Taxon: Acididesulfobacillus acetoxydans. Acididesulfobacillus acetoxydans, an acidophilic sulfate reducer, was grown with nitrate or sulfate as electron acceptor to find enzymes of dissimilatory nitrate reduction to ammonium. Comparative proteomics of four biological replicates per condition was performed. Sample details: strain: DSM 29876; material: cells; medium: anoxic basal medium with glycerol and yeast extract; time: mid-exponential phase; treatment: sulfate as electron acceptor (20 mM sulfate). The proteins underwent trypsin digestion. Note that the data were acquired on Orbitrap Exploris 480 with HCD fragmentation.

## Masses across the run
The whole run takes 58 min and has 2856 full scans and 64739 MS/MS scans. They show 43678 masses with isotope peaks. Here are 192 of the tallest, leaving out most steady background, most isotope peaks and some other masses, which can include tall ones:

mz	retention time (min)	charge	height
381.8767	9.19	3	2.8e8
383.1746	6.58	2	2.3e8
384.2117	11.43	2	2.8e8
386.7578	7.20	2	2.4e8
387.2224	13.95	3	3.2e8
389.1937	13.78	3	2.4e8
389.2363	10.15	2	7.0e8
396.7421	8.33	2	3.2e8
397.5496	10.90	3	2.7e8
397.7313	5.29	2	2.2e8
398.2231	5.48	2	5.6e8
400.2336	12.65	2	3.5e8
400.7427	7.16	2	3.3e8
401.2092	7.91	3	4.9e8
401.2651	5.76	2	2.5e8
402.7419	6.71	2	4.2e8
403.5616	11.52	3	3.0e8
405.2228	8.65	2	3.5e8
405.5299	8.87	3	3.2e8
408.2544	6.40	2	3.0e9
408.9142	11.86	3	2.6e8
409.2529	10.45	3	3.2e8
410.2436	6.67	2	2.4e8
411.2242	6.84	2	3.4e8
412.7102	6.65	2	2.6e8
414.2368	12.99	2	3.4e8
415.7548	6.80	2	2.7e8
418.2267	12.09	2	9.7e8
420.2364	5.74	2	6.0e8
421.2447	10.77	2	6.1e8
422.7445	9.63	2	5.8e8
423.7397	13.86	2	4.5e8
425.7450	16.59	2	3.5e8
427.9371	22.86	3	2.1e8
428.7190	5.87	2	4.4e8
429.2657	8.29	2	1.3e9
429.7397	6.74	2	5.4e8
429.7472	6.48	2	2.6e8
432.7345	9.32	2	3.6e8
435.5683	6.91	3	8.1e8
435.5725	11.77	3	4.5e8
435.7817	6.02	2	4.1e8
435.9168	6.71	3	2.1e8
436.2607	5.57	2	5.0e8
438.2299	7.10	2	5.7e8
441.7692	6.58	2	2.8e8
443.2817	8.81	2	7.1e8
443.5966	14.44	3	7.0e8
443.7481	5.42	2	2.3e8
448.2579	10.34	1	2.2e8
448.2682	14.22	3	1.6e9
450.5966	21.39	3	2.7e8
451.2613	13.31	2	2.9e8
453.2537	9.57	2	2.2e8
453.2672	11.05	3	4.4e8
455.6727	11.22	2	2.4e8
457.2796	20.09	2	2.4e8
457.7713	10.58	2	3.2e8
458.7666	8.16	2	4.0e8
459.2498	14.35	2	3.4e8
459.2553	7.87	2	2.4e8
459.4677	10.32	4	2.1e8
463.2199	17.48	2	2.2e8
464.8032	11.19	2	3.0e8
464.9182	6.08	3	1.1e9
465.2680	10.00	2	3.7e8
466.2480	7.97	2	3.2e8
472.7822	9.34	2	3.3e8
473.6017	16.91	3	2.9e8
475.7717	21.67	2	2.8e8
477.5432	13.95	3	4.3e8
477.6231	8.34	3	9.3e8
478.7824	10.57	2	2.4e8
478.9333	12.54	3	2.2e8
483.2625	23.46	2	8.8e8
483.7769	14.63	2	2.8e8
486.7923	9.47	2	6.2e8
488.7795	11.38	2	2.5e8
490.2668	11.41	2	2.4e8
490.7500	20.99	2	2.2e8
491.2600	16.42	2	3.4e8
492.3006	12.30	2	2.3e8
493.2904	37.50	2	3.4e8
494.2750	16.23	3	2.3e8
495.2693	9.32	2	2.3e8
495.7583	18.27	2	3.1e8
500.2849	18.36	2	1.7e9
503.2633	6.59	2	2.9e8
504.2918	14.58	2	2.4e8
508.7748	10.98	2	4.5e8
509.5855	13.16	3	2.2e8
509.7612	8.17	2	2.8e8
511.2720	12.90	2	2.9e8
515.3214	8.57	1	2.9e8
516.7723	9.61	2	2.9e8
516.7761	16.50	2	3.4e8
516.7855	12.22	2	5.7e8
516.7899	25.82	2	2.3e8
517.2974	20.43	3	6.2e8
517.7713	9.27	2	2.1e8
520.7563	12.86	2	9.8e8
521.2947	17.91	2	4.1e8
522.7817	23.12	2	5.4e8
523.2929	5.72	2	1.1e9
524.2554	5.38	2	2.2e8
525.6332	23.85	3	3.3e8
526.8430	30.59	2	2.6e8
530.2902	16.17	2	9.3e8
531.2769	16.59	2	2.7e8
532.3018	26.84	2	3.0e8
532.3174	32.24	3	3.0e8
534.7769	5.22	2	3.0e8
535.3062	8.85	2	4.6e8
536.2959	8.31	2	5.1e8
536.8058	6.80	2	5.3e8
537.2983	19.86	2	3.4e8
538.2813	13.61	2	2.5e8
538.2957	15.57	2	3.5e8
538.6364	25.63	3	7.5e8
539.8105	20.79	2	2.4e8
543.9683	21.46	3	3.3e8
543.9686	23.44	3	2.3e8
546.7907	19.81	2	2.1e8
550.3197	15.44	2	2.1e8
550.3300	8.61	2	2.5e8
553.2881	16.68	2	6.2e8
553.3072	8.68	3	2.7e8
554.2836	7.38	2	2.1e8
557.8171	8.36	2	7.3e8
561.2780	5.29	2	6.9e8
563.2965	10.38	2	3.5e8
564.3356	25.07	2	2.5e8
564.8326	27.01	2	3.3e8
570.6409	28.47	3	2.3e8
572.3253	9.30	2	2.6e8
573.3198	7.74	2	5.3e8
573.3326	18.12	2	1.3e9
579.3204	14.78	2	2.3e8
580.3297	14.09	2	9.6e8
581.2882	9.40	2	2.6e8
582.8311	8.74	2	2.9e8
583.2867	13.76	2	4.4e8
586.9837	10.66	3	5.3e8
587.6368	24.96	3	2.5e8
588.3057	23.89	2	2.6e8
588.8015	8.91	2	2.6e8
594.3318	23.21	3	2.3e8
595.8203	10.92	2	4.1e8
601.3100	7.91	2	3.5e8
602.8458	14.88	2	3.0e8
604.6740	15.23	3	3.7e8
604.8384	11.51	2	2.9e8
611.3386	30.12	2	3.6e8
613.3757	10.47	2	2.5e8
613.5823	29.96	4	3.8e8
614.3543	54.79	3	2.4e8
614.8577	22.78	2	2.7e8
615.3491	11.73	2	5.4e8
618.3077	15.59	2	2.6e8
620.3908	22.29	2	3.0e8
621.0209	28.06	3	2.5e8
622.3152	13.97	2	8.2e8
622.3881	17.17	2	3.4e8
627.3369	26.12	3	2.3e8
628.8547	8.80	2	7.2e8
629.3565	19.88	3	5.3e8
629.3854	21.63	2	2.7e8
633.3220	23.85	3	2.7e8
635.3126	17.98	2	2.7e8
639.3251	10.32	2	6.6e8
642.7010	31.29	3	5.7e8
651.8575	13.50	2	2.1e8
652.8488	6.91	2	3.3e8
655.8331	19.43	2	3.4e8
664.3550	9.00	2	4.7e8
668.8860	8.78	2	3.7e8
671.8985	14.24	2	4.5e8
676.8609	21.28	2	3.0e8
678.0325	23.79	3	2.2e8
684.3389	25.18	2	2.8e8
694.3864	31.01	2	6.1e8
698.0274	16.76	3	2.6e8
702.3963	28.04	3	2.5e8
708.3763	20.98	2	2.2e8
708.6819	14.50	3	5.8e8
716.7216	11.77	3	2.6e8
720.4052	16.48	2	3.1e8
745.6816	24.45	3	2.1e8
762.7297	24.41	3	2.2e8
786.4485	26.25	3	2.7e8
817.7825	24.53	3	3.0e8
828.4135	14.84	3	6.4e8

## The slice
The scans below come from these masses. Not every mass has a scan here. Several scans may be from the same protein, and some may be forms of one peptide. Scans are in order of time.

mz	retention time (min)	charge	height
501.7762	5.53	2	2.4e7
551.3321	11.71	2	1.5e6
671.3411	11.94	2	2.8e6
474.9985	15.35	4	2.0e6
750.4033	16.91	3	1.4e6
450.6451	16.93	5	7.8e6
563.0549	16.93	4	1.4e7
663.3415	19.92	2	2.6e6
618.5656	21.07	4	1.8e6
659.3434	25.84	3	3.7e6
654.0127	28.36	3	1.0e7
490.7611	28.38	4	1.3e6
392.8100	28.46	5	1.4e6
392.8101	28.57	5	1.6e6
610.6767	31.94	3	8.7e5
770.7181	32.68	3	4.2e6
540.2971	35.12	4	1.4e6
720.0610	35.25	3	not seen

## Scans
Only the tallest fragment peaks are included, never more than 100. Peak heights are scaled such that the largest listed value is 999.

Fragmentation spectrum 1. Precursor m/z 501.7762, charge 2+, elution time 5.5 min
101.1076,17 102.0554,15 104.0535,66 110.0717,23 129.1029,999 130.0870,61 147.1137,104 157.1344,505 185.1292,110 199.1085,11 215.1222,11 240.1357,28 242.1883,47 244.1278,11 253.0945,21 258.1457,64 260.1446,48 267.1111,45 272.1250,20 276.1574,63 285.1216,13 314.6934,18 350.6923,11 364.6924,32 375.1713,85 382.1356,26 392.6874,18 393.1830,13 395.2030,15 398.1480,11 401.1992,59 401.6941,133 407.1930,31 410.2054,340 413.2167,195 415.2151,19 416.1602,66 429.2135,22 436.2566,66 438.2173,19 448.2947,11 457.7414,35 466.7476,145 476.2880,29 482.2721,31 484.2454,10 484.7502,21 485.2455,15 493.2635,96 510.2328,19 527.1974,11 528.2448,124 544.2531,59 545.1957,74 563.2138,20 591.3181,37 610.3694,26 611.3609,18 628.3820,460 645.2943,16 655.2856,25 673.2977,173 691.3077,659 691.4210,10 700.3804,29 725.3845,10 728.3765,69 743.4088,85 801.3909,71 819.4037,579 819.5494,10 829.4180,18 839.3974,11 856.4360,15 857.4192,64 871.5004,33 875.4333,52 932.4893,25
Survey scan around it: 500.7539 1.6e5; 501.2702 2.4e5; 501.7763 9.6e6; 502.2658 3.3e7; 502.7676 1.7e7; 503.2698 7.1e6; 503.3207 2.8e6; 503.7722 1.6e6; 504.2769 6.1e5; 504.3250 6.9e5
Leading candidate: MKDPRVEK
Estimated confidence: 0.99
Protein: Peptidase M29 aminopeptidase II (DEACI_1959, A0A8S0W925)
Fragment matches: 129.1029: y1-H2O+, 628.3820: y5+, 147.1137: y1+, 493.2635: p-NH3++, 375.1713: b3+, 743.4088: y6+, 104.0535: imm. M, 436.2566: y7++, 258.1457: y2-H2O+, 276.1574: y2+, 130.0870: y1-NH3+, 260.1446: b2+, 871.5004: y7+, 610.3694: y5-H2O+, 314.6934: y5++, 611.3609: y5-NH3+, 101.1076: imm. K, 856.4360: b7+, 102.0554: imm. E

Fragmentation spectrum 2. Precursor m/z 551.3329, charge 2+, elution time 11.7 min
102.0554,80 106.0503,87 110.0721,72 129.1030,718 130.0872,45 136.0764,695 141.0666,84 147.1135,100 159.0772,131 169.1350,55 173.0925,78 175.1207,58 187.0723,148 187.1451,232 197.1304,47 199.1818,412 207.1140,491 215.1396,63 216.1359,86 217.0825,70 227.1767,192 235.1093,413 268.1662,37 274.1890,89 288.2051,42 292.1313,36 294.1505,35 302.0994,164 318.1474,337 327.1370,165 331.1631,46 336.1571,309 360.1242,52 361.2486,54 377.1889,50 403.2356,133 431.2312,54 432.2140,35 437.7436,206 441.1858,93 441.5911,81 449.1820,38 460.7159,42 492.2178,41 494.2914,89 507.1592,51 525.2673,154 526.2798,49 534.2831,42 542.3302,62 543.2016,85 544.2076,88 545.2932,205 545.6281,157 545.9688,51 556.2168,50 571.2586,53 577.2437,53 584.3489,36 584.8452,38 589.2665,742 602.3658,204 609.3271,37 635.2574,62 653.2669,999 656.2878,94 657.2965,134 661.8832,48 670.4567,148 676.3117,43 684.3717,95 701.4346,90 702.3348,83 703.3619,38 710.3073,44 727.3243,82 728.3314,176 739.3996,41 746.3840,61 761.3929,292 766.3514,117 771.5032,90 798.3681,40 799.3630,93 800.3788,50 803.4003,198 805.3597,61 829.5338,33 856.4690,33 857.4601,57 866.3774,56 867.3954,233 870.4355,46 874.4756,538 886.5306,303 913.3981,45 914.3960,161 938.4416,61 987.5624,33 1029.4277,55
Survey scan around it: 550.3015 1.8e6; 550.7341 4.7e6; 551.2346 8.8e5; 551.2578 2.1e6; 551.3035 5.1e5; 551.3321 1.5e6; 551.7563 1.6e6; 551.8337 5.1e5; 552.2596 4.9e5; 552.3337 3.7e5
Leading candidate: SKDTPIVTIK
Estimated confidence: 0.90
Protein: PTS system, Lactose/Cellobiose specific IIB subunit (DEACI_3091, A0A8S0XD12)
Fragment matches: 129.1030: y1-H2O+, 886.5306: y8+, 670.4567: y6+, 147.1135: y1+, 771.5032: y7+, 216.1359: b2+, 542.3302: p-H2O++, 361.2486: y3+, 331.1631: b3+, 130.0872: y1-NH3+, 432.2140: b4+
Probably co-isolated: YATLPDM[Oxidation]M[Oxidation]K (2+), giving 235.1093: b2+, 294.1505: y2+, 336.1571: b3+, 441.1858: y3+, 556.2168: y4+, 653.2669: y5+, 766.3514: y6+, 867.3954: y7+, 938.4416: y8+

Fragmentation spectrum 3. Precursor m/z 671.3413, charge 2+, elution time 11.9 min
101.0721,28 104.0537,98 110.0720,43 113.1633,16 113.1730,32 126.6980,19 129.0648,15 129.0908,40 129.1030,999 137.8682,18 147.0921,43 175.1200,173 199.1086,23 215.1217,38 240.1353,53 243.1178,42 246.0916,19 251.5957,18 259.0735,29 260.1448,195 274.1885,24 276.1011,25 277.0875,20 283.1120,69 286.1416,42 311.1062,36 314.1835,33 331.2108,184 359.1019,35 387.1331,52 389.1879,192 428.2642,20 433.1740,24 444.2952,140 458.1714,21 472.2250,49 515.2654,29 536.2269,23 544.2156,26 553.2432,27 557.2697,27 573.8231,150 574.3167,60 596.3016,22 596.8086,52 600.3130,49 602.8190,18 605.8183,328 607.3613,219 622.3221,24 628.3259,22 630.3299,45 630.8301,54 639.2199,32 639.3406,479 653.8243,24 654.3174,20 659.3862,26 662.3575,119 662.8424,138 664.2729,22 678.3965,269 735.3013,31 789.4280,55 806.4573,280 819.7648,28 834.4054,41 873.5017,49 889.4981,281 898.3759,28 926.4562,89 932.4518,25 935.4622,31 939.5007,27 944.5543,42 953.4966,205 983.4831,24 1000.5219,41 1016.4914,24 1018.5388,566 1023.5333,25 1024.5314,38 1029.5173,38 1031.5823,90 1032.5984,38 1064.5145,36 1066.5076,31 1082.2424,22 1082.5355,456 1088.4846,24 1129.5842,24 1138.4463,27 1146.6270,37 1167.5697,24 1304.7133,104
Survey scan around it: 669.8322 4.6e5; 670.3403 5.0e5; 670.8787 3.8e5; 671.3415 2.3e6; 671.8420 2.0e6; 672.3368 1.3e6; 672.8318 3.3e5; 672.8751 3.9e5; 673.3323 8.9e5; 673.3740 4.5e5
Leading candidate: MKEM[Oxidation]QAYIGVR
Estimated confidence: 0.99
Protein: Peptidase M29 aminopeptidase II (DEACI_1959, A0A8S0W925)
Fragment matches: 1018.5388: y9-CH4SO+, 639.3406: p-CH4SO++, 1082.5355: y9+, 605.8183: y10++, 889.4981: y8-CH4SO+, 806.4573: y7+, 678.3965: y6+, 607.3613: y5+, 953.4966: y8+, 260.1448: b2+, 389.1879: b3+, 331.2108: y3+, 175.1200: y1+, 573.8231: y10-CH4SO++, 444.2952: y4+, 104.0537: imm. M, 789.4280: y7-NH3+, 596.8086: y10-H2O++, 472.2250: b4-CH4SO+, 243.1178: b2-NH3+, 1146.6270: y10-CH4SO+, 1064.5145: y9-H2O+, 314.1835: y3-NH3+, 898.3759: b7+, 101.0721: imm. Q, 1167.5697: b10+, 274.1885: y2+, 536.2269: b4+

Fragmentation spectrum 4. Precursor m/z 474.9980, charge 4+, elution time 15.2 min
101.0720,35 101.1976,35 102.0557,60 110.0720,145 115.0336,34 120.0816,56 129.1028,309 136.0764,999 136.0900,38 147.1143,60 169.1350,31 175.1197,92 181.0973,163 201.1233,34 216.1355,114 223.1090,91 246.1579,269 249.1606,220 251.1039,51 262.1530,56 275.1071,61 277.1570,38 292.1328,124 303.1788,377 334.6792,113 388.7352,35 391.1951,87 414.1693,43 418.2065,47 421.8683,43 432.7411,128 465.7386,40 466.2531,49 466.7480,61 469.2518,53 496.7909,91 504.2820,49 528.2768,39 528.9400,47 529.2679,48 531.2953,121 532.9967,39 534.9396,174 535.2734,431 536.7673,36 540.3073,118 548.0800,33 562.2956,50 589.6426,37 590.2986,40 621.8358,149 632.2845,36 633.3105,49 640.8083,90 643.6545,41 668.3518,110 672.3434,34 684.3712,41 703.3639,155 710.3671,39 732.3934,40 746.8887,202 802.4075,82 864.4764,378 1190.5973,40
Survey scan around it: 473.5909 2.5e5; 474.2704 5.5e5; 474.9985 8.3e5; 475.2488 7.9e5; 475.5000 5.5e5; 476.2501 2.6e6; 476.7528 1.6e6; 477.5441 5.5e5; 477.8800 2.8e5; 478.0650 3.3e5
Leading candidate: IYQSYYSKPVHLDQR
Estimated confidence: 0.99
Protein: Peptidase M29 aminopeptidase II (DEACI_1959, A0A8S0W925)
Fragment matches: 136.0764: imm. Y, 864.4764: y7+, 303.1788: y2+, 249.1606: a2+, 746.8887: y12++, 703.3639: y11++, 621.8358: y10++, 110.0720: imm. H, 432.7411: y7++, 292.1328: internal YQ, 531.2953: y4+, 540.3073: y9++, 216.1355: internal SK, 334.6792: y5++, 668.3518: y5+, 175.1197: y1+, 223.1090: internal SY-CO, 496.7909: y8++, 802.4075: y13-NH3++, 469.2518: y11+++, 251.1039: internal SY, 418.2065: y3+, 414.1693: internal SYY, 277.1570: b2+, 101.0720: imm. Q

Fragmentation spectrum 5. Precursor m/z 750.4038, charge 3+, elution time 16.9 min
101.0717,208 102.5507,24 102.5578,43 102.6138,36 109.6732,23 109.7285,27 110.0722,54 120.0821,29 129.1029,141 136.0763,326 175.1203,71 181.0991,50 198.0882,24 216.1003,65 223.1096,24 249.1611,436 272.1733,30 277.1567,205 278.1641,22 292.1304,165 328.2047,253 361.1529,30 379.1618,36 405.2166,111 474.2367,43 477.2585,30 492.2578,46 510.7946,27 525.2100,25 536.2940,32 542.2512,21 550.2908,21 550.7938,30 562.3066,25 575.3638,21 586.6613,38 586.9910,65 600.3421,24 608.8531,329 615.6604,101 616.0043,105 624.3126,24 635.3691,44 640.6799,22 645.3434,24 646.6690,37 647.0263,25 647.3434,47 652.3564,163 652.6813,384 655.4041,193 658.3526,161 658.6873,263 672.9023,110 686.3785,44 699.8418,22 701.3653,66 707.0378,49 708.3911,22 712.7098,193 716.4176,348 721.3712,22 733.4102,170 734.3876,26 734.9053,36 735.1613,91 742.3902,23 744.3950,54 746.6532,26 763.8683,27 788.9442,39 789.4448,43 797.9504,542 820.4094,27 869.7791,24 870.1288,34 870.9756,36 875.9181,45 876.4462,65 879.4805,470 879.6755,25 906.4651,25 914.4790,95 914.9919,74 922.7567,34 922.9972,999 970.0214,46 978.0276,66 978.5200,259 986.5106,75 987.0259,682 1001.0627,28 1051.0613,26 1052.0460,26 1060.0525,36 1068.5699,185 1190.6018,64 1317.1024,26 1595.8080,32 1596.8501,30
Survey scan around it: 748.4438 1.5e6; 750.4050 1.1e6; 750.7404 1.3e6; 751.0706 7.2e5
Compared with scan 4, this peptide measures about 352.23 Da heavier. Recurring here: scan 4's b2+ and y1+. Moved by the same mass, divided by the ion's charge: scan 4's y2+ to 655.4041 (y5+ here), y5++ to 510.7946 (y8++ here), y7++ to 608.8531 (y10++ here), y8++ to 672.9023 (y11++ here), y9++ to 716.4176 (y12++ here).
Leading candidate: IYQSYYSKPVHLDQRVPR
Estimated confidence: 0.99
Protein: Peptidase M29 aminopeptidase II (DEACI_1959, A0A8S0W925)
Fragment matches: 922.9972: y15++, 987.0259: y16++, 797.9504: y13++, 879.4805: y14++, 249.1611: a2+, 716.4176: y12++, 608.8531: y10++, 136.0763: imm. Y, 658.6873: y16+++ isotope, 978.5200: y16-NH3++, 328.2047: y5++, 101.0717: imm. Q, 277.1567: b2+, 712.7098: y17+++, 655.4041: y5+, 1068.5699: y17++, 292.1304: internal YQ, 658.3526: y16+++, 405.2166: b3+, 672.9023: y11++, 914.4790: y15-NH3++, 175.1203: y1+, 978.0276: y16-H2O++, 216.1003: internal QS, 744.3950: p-H2O+++, 110.0722: imm. H, 474.2367: b4-H2O+, 789.4448: y13-H2O++ isotope, 788.9442: y13-H2O++, 379.1618: internal YQS, 1060.0525: y17-NH3++, 870.9756: y14-NH3++, 272.1733: y2+, 361.1529: internal YQS-H2O, 510.7946: y8++, 562.3066: internal PVHLD, 198.0882: internal QS-H2O, 600.3421: y10-NH3++

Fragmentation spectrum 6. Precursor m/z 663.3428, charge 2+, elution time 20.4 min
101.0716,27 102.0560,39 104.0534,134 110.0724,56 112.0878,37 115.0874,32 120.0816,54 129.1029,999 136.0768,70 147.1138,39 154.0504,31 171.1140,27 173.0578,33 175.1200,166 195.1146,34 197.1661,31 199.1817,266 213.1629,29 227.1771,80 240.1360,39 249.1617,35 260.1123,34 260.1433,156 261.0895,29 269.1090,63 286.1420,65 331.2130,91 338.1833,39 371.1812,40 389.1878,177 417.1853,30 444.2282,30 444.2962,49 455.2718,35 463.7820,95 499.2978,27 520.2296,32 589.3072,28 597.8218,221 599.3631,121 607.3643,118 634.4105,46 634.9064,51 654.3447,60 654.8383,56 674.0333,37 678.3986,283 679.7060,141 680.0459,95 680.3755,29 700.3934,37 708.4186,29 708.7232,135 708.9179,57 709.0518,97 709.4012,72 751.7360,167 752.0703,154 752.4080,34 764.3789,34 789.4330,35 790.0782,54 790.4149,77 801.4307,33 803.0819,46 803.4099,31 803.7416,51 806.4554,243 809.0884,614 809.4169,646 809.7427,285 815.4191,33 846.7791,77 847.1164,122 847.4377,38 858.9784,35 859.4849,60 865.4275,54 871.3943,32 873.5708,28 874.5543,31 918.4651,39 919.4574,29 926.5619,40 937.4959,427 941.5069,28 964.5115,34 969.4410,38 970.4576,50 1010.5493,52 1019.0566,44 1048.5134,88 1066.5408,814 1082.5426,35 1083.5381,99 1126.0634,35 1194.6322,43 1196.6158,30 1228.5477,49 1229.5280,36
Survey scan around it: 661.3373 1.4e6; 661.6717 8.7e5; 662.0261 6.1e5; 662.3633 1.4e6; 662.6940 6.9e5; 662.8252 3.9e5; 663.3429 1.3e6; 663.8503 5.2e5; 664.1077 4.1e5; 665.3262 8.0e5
Compared with scan 3, this peptide measures about 16.00 Da lighter. Recurring here: that scan's b2+, b3+, y1+, y3+, y4+, y5+, y6+ and y7+. Shifted by that mass, divided by the ion's charge: scan 3's b4+ to 520.2296, y8+ to 937.4959, y9+ to 1066.5408, y10++ to 597.8218.
Leading candidate: MKEMQAYIGVR
Estimated confidence: 0.99
Protein: Peptidase M29 aminopeptidase II (DEACI_1959, A0A8S0W925)
Fragment matches: 1066.5408: y9+, 937.4959: y8+, 678.3986: y6+, 806.4554: y7+, 597.8218: y10++, 389.1878: b3+, 175.1200: y1+, 260.1433: b2+, 104.0534: imm. M, 607.3643: y5+, 331.2130: y3+, 136.0768: imm. Y, 654.3447: p-H2O++, 444.2962: y4+, 1194.6322: y10+, 371.1812: b3-H2O+, 102.0560: imm. E, 112.0878: imm. R-NH3, 789.4330: y7-NH3+, 520.2296: b4+, 589.3072: y10-NH3++, 101.0716: imm. Q

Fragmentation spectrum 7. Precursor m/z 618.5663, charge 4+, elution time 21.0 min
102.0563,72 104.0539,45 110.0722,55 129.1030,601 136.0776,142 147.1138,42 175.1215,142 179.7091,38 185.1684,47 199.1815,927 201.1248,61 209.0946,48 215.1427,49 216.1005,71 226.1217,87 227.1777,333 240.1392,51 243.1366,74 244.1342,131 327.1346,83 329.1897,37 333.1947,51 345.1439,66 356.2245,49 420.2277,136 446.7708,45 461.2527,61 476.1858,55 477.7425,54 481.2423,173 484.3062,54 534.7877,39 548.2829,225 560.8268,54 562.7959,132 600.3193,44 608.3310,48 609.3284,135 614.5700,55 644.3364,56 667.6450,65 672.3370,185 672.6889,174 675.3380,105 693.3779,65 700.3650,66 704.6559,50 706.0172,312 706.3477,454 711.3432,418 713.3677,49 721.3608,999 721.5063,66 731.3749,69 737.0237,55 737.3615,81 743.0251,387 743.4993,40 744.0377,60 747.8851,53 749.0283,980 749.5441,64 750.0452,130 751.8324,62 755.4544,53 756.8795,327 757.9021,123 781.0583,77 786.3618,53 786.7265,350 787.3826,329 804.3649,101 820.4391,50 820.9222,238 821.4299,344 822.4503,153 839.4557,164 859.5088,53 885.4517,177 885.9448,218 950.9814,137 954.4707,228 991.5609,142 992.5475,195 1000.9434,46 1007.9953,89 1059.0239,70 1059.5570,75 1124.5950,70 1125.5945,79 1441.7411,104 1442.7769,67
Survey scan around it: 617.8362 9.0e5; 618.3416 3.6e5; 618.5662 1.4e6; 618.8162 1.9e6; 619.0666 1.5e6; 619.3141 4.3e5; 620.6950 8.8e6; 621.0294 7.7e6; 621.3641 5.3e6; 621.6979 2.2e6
Leading candidate: LLETNMEKAPGYGLDKYSQSAR
Estimated confidence: 0.99
Protein: Threonine aldolase (DEACI_2812, A0A8S0W994)
Fragment matches: 721.3608: y13++, 749.0283: y20+++, 199.1815: a2+, 706.3477: y19+++ isotope, 711.3432: y6+, 786.7265: y21+++, 821.4299: y7-H2O+, 227.1777: b2+, 756.8795: y14++, 706.0172: y19+++, 820.9222: y15++, 954.4707: y8+, 548.2829: y5+, 672.3370: y18+++, 885.4517: y16++, 481.2423: y13+++, 839.4557: y7+, 136.0776: imm. Y, 175.1215: y1+, 950.9814: y17++, 420.2277: y7++, 562.7959: y10++, 244.1342: internal DK, 1441.7411: y13+, 1007.9953: y18++, 226.1217: internal APG, 327.1346: internal ETN-H2O, 1125.5945: y10+ isotope, 243.1366: internal LE, 102.0563: imm. E, 216.1005: internal TN, 1124.5950: y10+, 345.1439: internal ETN, 461.2527: y4+, 644.3364: y11++, 476.1858: internal ETNM, 477.7425: y8++, 747.8851: y14-H2O++, 333.1947: y3+, 215.1427: internal LE-CO, 356.2245: b3+, 104.0539: imm. M

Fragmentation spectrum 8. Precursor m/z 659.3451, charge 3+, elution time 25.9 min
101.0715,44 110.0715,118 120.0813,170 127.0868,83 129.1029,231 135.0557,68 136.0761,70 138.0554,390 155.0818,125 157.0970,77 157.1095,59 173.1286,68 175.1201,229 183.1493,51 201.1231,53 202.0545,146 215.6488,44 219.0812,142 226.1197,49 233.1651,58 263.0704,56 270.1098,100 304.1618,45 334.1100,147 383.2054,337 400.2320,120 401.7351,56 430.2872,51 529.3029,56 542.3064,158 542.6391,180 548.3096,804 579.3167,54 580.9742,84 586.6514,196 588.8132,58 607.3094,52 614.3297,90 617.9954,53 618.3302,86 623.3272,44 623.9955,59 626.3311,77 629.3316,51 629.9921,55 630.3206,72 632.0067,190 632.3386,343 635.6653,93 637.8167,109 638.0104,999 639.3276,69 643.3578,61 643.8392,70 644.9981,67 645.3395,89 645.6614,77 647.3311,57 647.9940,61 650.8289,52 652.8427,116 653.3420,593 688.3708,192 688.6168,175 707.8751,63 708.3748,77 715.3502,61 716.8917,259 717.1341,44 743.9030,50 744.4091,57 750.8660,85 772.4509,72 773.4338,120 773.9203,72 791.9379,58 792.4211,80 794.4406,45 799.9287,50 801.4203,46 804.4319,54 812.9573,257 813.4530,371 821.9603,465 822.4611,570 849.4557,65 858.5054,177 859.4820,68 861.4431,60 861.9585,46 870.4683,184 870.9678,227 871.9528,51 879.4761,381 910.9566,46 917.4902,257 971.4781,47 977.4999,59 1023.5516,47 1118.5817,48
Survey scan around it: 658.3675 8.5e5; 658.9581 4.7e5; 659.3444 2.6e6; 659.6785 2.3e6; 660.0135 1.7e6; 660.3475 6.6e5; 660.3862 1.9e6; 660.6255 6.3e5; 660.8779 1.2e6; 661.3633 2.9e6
Leading candidate: AM[Oxidation]DPLKELMERTDRVR
Estimated confidence: 0.99
Protein: Peptidase M29 aminopeptidase II (DEACI_1959, A0A8S0W925)
Fragment matches: 638.0104: p-CH4SO+++, 548.3096: y13+++, 653.3420: p-H2O+++, 822.4611: y13++ isotope, 821.9603: y13++, 879.4761: y14++, 813.4530: y13-NH3++, 716.8917: y11++, 812.9573: y13-H2O++, 175.1201: y1+, 870.9678: y14-NH3++, 586.6514: y14+++, 870.4683: y14-H2O++, 334.1100: b3+, 219.0812: b2+, 155.0818: b2-CH4SO+, 773.4338: y12++, 652.8427: y10++, 270.1098: b3-CH4SO+, 635.6653: y15+++, 708.3748: y11-NH3++, 643.8392: y10-H2O++, 157.1095: y1-H2O+, 401.7351: y6++, 579.3167: y9-H2O++, 430.2872: y3+, 215.6488: y3++

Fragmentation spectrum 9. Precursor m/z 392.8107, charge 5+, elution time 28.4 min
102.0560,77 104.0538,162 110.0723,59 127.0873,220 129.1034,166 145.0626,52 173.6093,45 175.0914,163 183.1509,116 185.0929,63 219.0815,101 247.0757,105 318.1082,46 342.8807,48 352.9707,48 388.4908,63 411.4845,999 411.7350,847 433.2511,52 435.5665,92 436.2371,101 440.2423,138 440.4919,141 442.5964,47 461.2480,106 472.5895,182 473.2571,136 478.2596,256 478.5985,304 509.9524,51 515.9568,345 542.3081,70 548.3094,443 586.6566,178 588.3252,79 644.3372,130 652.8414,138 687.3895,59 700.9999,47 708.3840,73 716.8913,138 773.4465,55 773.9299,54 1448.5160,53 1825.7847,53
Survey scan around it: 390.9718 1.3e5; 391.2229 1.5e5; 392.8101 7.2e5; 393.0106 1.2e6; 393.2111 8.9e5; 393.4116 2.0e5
Compared with scan 8, this peptide measures about 16.00 Da lighter. Shared peaks include scan 8's y10++, y11++, y13+++ and y14+++. Shifted by that mass: that scan's b3+ to 318.1082.
Leading candidate: AMDPLKELMERTDRVR
Estimated confidence: 0.90
Protein: Peptidase M29 aminopeptidase II (DEACI_1959, A0A8S0W925)
Fragment matches: 548.3094: y13+++, 515.9568: y12+++, 478.5985: y11+++ isotope, 478.2596: y11+++, 586.6566: y14+++, 175.0914: a2+, 104.0538: imm. M, 652.8414: y10++, 716.8913: y11++, 644.3372: y10-NH3++, 435.5665: y10+++, 588.3252: y9++, 102.0560: imm. E, 708.3840: y11-NH3++, 318.1082: b3+

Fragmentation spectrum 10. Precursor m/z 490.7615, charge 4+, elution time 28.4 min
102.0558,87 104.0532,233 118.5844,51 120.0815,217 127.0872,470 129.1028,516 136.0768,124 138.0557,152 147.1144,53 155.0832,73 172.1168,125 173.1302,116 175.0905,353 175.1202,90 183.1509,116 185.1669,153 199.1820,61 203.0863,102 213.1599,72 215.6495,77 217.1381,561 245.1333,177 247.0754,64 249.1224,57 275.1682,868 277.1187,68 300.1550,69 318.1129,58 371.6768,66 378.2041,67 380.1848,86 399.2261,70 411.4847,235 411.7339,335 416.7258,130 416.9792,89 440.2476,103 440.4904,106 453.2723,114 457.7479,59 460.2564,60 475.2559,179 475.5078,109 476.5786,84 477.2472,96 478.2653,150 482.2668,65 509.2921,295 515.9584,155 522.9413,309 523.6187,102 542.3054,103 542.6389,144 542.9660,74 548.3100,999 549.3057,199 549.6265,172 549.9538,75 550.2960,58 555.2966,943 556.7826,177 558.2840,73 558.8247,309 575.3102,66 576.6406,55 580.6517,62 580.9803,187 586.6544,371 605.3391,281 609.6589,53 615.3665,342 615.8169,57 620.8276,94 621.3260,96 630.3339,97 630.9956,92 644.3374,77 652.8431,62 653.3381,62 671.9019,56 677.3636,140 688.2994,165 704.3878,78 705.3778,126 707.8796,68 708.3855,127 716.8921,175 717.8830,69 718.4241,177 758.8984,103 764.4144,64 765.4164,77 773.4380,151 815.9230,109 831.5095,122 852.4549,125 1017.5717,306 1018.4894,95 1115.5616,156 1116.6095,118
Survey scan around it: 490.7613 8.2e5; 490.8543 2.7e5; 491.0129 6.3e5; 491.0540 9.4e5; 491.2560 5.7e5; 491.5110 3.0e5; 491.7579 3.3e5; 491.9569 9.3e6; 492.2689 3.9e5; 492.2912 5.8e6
Same neutral mass as scan 9, in a different charge state and at about the same time. Shared peaks include that scan's b3+, y10++, y11++, y11+++, y12+++, y13+++ and y14+++.
Leading candidate: AMDPLKELMERTDRVR
Estimated confidence: 0.99
Protein: Peptidase M29 aminopeptidase II (DEACI_1959, A0A8S0W925)
Fragment matches: 548.3100: y13+++, 586.6544: y14+++, 175.0905: a2+, 411.7339: y13++++ isotope, 411.4847: y13++++, 104.0532: imm. M, 716.8921: y11++, 515.9584: y12+++, 773.4380: y12++, 478.2653: y11+++, 708.3855: y11-NH3++, 203.0863: b2+, 630.3339: y15+++, 175.1202: y1+, 102.0558: imm. E, 644.3374: y10-NH3++, 215.6495: y3++, 652.8431: y10++, 457.7479: y7-NH3++, 318.1129: b3+

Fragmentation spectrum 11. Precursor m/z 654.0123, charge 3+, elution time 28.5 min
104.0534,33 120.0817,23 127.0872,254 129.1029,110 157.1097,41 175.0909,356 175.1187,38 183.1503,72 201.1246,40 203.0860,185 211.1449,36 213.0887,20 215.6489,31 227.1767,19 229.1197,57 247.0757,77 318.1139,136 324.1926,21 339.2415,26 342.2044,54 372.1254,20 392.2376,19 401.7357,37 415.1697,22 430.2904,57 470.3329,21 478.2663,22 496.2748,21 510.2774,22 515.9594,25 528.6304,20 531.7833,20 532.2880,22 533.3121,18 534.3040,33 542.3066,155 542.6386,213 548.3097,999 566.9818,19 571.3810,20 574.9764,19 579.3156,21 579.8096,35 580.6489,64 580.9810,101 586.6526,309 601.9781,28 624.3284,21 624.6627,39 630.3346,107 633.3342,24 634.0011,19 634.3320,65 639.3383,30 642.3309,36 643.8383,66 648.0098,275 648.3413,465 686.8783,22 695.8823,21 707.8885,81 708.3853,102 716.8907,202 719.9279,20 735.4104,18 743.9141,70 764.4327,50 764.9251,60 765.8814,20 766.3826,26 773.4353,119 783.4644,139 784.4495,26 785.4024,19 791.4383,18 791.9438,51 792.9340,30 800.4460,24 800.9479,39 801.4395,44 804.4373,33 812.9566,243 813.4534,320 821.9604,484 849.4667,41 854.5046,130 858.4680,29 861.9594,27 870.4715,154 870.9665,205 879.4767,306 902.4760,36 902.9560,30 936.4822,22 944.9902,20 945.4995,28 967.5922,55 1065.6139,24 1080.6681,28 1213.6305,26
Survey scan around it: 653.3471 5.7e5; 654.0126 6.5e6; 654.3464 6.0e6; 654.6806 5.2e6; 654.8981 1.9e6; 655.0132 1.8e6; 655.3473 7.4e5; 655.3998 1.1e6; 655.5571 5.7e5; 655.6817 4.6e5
The same neutral mass as scan 10, at another charge and at about the same time. The peaks in common include that scan's b3+, y1+, y3++, y11++, y12++, y13+++, y14+++ and y15+++.
Leading candidate: AMDPLKELMERTDRVR
Estimated confidence: 0.99
Protein: Peptidase M29 aminopeptidase II (DEACI_1959, A0A8S0W925)
Fragment matches: 548.3097: y13+++, 821.9604: y13++, 648.3413: p-NH3+++, 175.0909: a2+, 813.4534: y13-NH3++, 586.6526: y14+++, 879.4767: y14++, 648.0098: p-H2O+++, 812.9566: y13-H2O++, 870.9665: y14-NH3++, 716.8907: y11++, 203.0860: b2+, 870.4715: y14-H2O++, 318.1139: b3+, 773.4353: y12++, 630.3346: y15+++, 708.3853: y11-NH3++, 707.8885: y11-H2O++, 247.0757: internal MD, 183.1503: internal PL-CO, 643.8383: y10-H2O++, 764.9251: y12-NH3++, 430.2904: y3+, 764.4327: y12-H2O++, 157.1097: y1-H2O+, 175.1187: y1+, 401.7357: y6++, 211.1449: internal PL, 579.8096: y9-NH3++, 104.0534: imm. M, 215.6489: y3++, 945.4995: y15++ isotope, 339.2415: internal PLK, 784.4495: y6-H2O+, 766.3826: b13++ isotope, 936.4822: y15-NH3++, 532.2880: y8++ isotope, 415.1697: b4+, 579.3156: y9-H2O++, 213.0887: internal DP, 944.9902: y15++, 531.7833: y8++, 765.8814: b13++
Probably co-isolated: EVLIAPDTPILK (2+), giving 229.1197: b2+, 342.2044: b3+, 470.3329: y4+, 571.3810: y5+, 783.4644: y7+, 854.5046: y8+, 967.5922: y9+, 1080.6681: y10+

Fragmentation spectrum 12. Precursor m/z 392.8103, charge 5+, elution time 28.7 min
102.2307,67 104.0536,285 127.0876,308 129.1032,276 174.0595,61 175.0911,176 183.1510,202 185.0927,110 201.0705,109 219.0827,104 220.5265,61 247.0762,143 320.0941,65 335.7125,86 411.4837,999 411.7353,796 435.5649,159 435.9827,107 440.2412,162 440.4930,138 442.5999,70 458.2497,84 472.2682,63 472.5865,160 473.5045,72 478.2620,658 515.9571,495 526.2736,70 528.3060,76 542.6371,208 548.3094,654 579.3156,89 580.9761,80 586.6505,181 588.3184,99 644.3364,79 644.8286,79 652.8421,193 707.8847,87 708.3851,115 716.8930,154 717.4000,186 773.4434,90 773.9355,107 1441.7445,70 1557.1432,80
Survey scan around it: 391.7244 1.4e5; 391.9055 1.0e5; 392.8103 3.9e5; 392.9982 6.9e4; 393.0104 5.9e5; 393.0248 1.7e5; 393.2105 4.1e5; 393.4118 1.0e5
Same neutral mass as scan 11, in a different charge state and at about the same time. Shared peaks include that scan's y11++, y12++, y13+++ and y14+++.
Leading candidate: AMDPLKELMERTDRVR
Estimated confidence: 0.90
Protein: Peptidase M29 aminopeptidase II (DEACI_1959, A0A8S0W925)
Fragment matches: 478.2620: y11+++, 548.3094: y13+++, 515.9571: y12+++, 104.0536: imm. M, 652.8421: y10++, 717.4000: y11++ isotope, 586.6505: y14+++, 175.0911: a2+, 435.5649: y10+++, 716.8930: y11++, 247.0762: internal MD, 708.3851: y11-NH3++, 588.3184: y9++, 773.4434: y12++, 579.3156: y9-H2O++, 707.8847: y11-H2O++, 644.3364: y10-NH3++

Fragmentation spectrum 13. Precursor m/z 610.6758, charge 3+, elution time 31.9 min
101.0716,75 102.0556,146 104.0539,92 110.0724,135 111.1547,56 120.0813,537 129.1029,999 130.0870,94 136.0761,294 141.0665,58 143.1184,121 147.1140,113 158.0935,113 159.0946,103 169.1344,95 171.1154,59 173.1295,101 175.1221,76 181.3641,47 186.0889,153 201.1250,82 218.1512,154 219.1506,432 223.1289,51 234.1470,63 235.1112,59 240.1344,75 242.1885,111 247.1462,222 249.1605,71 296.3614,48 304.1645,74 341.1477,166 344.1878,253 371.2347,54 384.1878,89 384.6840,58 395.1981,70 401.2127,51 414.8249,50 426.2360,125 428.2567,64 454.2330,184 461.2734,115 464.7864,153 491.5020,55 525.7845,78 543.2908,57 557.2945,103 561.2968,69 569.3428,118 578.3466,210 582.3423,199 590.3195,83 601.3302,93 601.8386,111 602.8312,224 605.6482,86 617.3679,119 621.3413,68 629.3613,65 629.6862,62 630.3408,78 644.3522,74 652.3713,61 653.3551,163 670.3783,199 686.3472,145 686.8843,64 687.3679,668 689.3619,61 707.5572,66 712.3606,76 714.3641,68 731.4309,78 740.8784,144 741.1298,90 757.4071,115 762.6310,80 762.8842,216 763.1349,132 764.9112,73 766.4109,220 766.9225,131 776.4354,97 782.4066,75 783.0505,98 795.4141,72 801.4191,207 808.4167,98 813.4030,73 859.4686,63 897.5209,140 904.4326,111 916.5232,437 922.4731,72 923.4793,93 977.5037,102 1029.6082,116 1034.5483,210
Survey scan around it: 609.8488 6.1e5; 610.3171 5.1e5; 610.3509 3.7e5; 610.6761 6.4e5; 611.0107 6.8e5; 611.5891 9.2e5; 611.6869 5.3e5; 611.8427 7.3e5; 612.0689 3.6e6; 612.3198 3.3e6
Leading candidate: FVLKELEGLNPENLKS
Estimated confidence: 0.99
Protein: Peptidase M29 aminopeptidase II (DEACI_1959, A0A8S0W925)
Fragment matches: 687.3679: y6+, 120.0813: imm. F, 916.5232: b8+, 219.1506: a2+, 344.1878: y6++, 247.1462: b2+, 801.4191: y7+, 454.2330: internal LNPE, 341.1477: internal NPE, 102.0556: imm. E, 617.3679: b5+, 1029.6082: b9+, 461.2734: y4+, 590.3195: y5+, 234.1470: y2+, 371.2347: internal LKE, 401.2127: y7++

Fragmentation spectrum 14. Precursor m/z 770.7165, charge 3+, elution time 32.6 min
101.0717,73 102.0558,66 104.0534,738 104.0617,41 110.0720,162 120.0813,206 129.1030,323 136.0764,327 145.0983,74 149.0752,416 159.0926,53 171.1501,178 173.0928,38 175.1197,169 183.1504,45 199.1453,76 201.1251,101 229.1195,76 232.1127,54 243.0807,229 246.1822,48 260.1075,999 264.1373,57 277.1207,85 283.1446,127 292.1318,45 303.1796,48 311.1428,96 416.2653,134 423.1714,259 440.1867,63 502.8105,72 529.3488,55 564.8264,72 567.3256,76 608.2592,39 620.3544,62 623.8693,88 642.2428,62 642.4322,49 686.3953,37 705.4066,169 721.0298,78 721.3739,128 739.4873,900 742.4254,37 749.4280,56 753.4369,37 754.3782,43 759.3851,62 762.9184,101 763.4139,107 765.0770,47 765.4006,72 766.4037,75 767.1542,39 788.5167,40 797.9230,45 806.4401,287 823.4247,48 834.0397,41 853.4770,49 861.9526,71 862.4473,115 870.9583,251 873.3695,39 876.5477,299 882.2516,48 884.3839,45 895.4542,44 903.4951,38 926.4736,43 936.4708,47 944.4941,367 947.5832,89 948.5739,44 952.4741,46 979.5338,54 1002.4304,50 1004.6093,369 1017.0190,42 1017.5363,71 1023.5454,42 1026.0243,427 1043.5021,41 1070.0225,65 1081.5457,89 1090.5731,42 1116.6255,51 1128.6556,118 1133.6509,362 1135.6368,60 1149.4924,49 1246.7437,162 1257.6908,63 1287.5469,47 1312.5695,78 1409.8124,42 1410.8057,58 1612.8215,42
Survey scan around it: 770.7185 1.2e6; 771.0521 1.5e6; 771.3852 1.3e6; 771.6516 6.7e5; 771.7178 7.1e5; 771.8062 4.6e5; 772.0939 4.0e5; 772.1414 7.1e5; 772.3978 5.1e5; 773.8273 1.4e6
Leading candidate: MQYFESDYLEGAHPLILQR
Estimated confidence: 0.99
Protein: Threonine aldolase (DEACI_2812, A0A8S0W994)
Fragment matches: 260.1075: b2+, 739.4873: y6+, 104.0534: imm. M, 1026.0243: y17++, 1004.6093: y9+, 944.4941: y16++, 1133.6509: y10+, 136.0764: imm. Y, 876.5477: y7+, 806.4401: y14++, 423.1714: b3+, 870.9583: y15++, 243.0807: b2-NH3+, 120.0813: imm. F, 705.4066: y12++, 175.1197: y1+, 110.0720: imm. H, 1246.7437: y11+, 416.2653: y3+, 283.1446: internal YF-CO, 862.4473: y15-NH3++, 763.4139: y13++ isotope, 762.9184: y13++, 311.1428: internal YF, 947.5832: y8+, 1081.5457: y18-NH3++, 623.8693: y11++, 277.1207: internal FE, 567.3256: y10++, 101.0717: imm. Q, 502.8105: y9++, 861.9526: y15-H2O++, 102.0558: imm. E, 440.1867: internal YFE, 1410.8057: y12+ isotope, 264.1373: internal QY-CO, 529.3488: y4+, 232.1127: a2+, 1116.6255: y10-NH3+, 642.4322: y5+, 303.1796: y2+, 292.1318: internal QY, 797.9230: y14-NH3++, 1017.0190: y17-H2O++, 1409.8124: y12+

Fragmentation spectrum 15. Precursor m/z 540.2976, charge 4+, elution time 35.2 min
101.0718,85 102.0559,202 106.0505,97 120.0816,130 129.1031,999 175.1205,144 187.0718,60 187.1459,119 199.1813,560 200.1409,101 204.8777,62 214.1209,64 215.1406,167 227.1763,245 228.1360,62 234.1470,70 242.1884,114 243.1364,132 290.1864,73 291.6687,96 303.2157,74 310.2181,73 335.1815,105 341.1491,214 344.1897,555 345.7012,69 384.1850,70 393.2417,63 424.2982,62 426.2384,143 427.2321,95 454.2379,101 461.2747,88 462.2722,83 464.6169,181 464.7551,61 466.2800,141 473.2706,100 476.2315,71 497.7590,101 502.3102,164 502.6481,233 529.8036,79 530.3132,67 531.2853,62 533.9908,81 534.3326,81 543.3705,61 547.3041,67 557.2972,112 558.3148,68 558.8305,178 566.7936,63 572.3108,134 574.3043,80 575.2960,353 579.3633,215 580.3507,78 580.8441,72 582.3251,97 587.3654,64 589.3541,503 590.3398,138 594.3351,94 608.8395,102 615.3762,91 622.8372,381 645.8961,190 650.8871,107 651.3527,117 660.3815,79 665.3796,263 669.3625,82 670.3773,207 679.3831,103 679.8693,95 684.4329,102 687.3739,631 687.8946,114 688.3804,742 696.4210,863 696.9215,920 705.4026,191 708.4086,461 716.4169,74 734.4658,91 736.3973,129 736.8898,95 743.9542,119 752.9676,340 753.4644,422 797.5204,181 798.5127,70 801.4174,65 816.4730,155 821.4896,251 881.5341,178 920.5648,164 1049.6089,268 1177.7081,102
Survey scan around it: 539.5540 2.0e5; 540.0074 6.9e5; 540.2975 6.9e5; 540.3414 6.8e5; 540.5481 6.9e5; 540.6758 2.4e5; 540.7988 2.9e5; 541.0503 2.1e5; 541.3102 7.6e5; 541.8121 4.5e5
Compared with scan 13, the neutral mass is about 328.16 Da heavier. The peaks in common include scan 13's y2+, y4+, y6+, y6++ and y7+. Moved by the same mass: scan 13's b2+ to 575.2960 (b5+ here).
Leading candidate: DGRFVLKELEGLNPENLKS
Estimated confidence: 0.99
Protein: Peptidase M29 aminopeptidase II (DEACI_1959, A0A8S0W925)
Fragment matches: 688.3804: b6+, 687.3739: y6+, 344.1897: y6++, 622.8372: b11++, 575.2960: b5+, 341.1491: internal NPE, 670.3773: b6-H2O+, 102.0559: imm. E, 816.4730: b7+, 572.3108: y5-H2O+, 120.0816: imm. F, 736.3973: b13++, 557.2972: b5-H2O+, 335.1815: y6-H2O++, 679.3831: b12++, 473.2706: b8++, 106.0505: y1+, 582.3251: internal PENLK, 594.3351: b10++, 461.2747: y4+, 669.3625: y6-H2O+, 529.8036: b9++, 476.2315: b4+, 234.1470: y2+, 547.3041: a5+, 801.4174: y7+, 464.7551: b8-NH3++
Probably co-isolated: ILTLKEVIELYKR (3+), giving 175.1205: y1+, 227.1763: b2+, 303.2157: y2+, 466.2800: y3+, 579.3633: y4+, 708.4086: y5+, 797.5204: b7+, 821.4896: y6+, 920.5648: y7+, 1049.6089: y8+, 1177.7081: y9+

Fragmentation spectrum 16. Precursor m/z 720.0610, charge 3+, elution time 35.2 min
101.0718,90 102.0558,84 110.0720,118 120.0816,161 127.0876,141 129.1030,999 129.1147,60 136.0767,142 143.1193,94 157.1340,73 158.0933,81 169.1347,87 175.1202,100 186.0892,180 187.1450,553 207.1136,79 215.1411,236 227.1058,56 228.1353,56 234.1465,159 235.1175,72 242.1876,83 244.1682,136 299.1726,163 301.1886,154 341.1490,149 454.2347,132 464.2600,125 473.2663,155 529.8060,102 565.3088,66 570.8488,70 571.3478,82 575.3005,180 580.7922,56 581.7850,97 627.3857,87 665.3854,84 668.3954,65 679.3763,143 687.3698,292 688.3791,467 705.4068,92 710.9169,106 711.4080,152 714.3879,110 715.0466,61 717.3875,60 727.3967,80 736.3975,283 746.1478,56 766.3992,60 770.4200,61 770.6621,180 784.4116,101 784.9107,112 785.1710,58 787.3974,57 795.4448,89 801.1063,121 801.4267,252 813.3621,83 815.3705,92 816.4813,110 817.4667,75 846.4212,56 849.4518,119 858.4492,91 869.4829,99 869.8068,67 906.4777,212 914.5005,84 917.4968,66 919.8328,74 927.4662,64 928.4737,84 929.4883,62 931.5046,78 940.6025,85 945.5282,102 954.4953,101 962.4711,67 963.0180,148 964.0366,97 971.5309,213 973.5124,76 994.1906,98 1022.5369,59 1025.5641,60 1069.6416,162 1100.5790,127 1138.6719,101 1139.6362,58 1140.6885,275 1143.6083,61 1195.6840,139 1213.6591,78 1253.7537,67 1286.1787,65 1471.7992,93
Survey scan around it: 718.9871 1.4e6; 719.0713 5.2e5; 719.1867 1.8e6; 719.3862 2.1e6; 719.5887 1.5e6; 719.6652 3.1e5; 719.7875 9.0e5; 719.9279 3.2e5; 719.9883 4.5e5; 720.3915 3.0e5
The same neutral mass as scan 15, at another charge and at about the same time. The peaks in common include scan 15's b7+, b8++, b9++, b12++, b13++, y2+, y6+ and y7+.
Leading candidate: DGRFVLKELEGLNPENLKS
Estimated confidence: 0.99
Protein: Peptidase M29 aminopeptidase II (DEACI_1959, A0A8S0W925)
Fragment matches: 688.3791: b6+, 687.3698: y6+, 736.3975: b13++, 801.4267: y7+, 971.5309: y9+, 906.4777: b16++, 575.3005: b5+, 120.0816: imm. F, 234.1465: y2+, 473.2663: b8++, 341.1490: internal NPE, 963.0180: b17++, 679.3763: b12++, 454.2347: internal LNPE, 1100.5790: y10+, 464.2600: b8-H2O++, 849.4518: b15++, 816.4813: b7+, 714.3879: p-NH3+++, 529.8060: b9++, 945.5282: b8+, 954.4953: y9-NH3+, 1471.7992: b13+, 102.0558: imm. E, 928.4737: b8-NH3+, 914.5005: y8+, 727.3967: b13-H2O++, 1213.6591: y11+, 129.1147: imm. R

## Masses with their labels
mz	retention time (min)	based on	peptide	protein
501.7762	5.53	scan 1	MKDPRVEK	Peptidase M29 aminopeptidase II (A0A8S0W925)
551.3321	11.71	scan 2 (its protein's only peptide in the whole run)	SKDTPIVTIK	PTS system, Lactose/Cellobiose specific IIB subunit (A0A8S0XD12) (rests on one peptide)
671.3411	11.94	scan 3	MKEM[Oxidation]QAYIGVR	Peptidase M29 aminopeptidase II (A0A8S0W925)
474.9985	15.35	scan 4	IYQSYYSKPVHLDQR	Peptidase M29 aminopeptidase II (A0A8S0W925)
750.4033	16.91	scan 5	IYQSYYSKPVHLDQRVPR	Peptidase M29 aminopeptidase II (A0A8S0W925)
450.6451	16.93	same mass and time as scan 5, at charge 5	IYQSYYSKPVHLDQRVPR	Peptidase M29 aminopeptidase II (A0A8S0W925)
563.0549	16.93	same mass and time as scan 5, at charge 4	IYQSYYSKPVHLDQRVPR	Peptidase M29 aminopeptidase II (A0A8S0W925)
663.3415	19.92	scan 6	MKEMQAYIGVR	Peptidase M29 aminopeptidase II (A0A8S0W925)
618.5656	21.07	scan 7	LLETNMEKAPGYGLDKYSQSAR	Threonine aldolase (A0A8S0W994)
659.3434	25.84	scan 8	AM[Oxidation]DPLKELMERTDRVR	Peptidase M29 aminopeptidase II (A0A8S0W925)
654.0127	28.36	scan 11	AMDPLKELMERTDRVR	Peptidase M29 aminopeptidase II (A0A8S0W925)
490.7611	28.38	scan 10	AMDPLKELMERTDRVR	Peptidase M29 aminopeptidase II (A0A8S0W925)
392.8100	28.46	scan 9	AMDPLKELMERTDRVR	Peptidase M29 aminopeptidase II (A0A8S0W925)
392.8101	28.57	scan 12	AMDPLKELMERTDRVR	Peptidase M29 aminopeptidase II (A0A8S0W925)
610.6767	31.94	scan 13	FVLKELEGLNPENLKS	Peptidase M29 aminopeptidase II (A0A8S0W925)
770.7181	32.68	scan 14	MQYFESDYLEGAHPLILQR	Threonine aldolase (A0A8S0W994)
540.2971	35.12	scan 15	DGRFVLKELEGLNPENLKS	Peptidase M29 aminopeptidase II (A0A8S0W925)
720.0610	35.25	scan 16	DGRFVLKELEGLNPENLKS	Peptidase M29 aminopeptidase II (A0A8S0W925)

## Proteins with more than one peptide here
- Scans 1, 3, 4, 5, 6, 8, 9, 10, 11, 12, 13, 15 and 16: 7 peptides of Peptidase M29 aminopeptidase II (DEACI_1959, A0A8S0W925). These scans cover residues 1-8, 85-95, 113-130, 172-187 and 354-372 of its 372 residues.
- Scans 7 and 14: 2 peptides of Threonine aldolase (DEACI_2812, A0A8S0W994). These scans cover residues 1-41 of its 341 residues.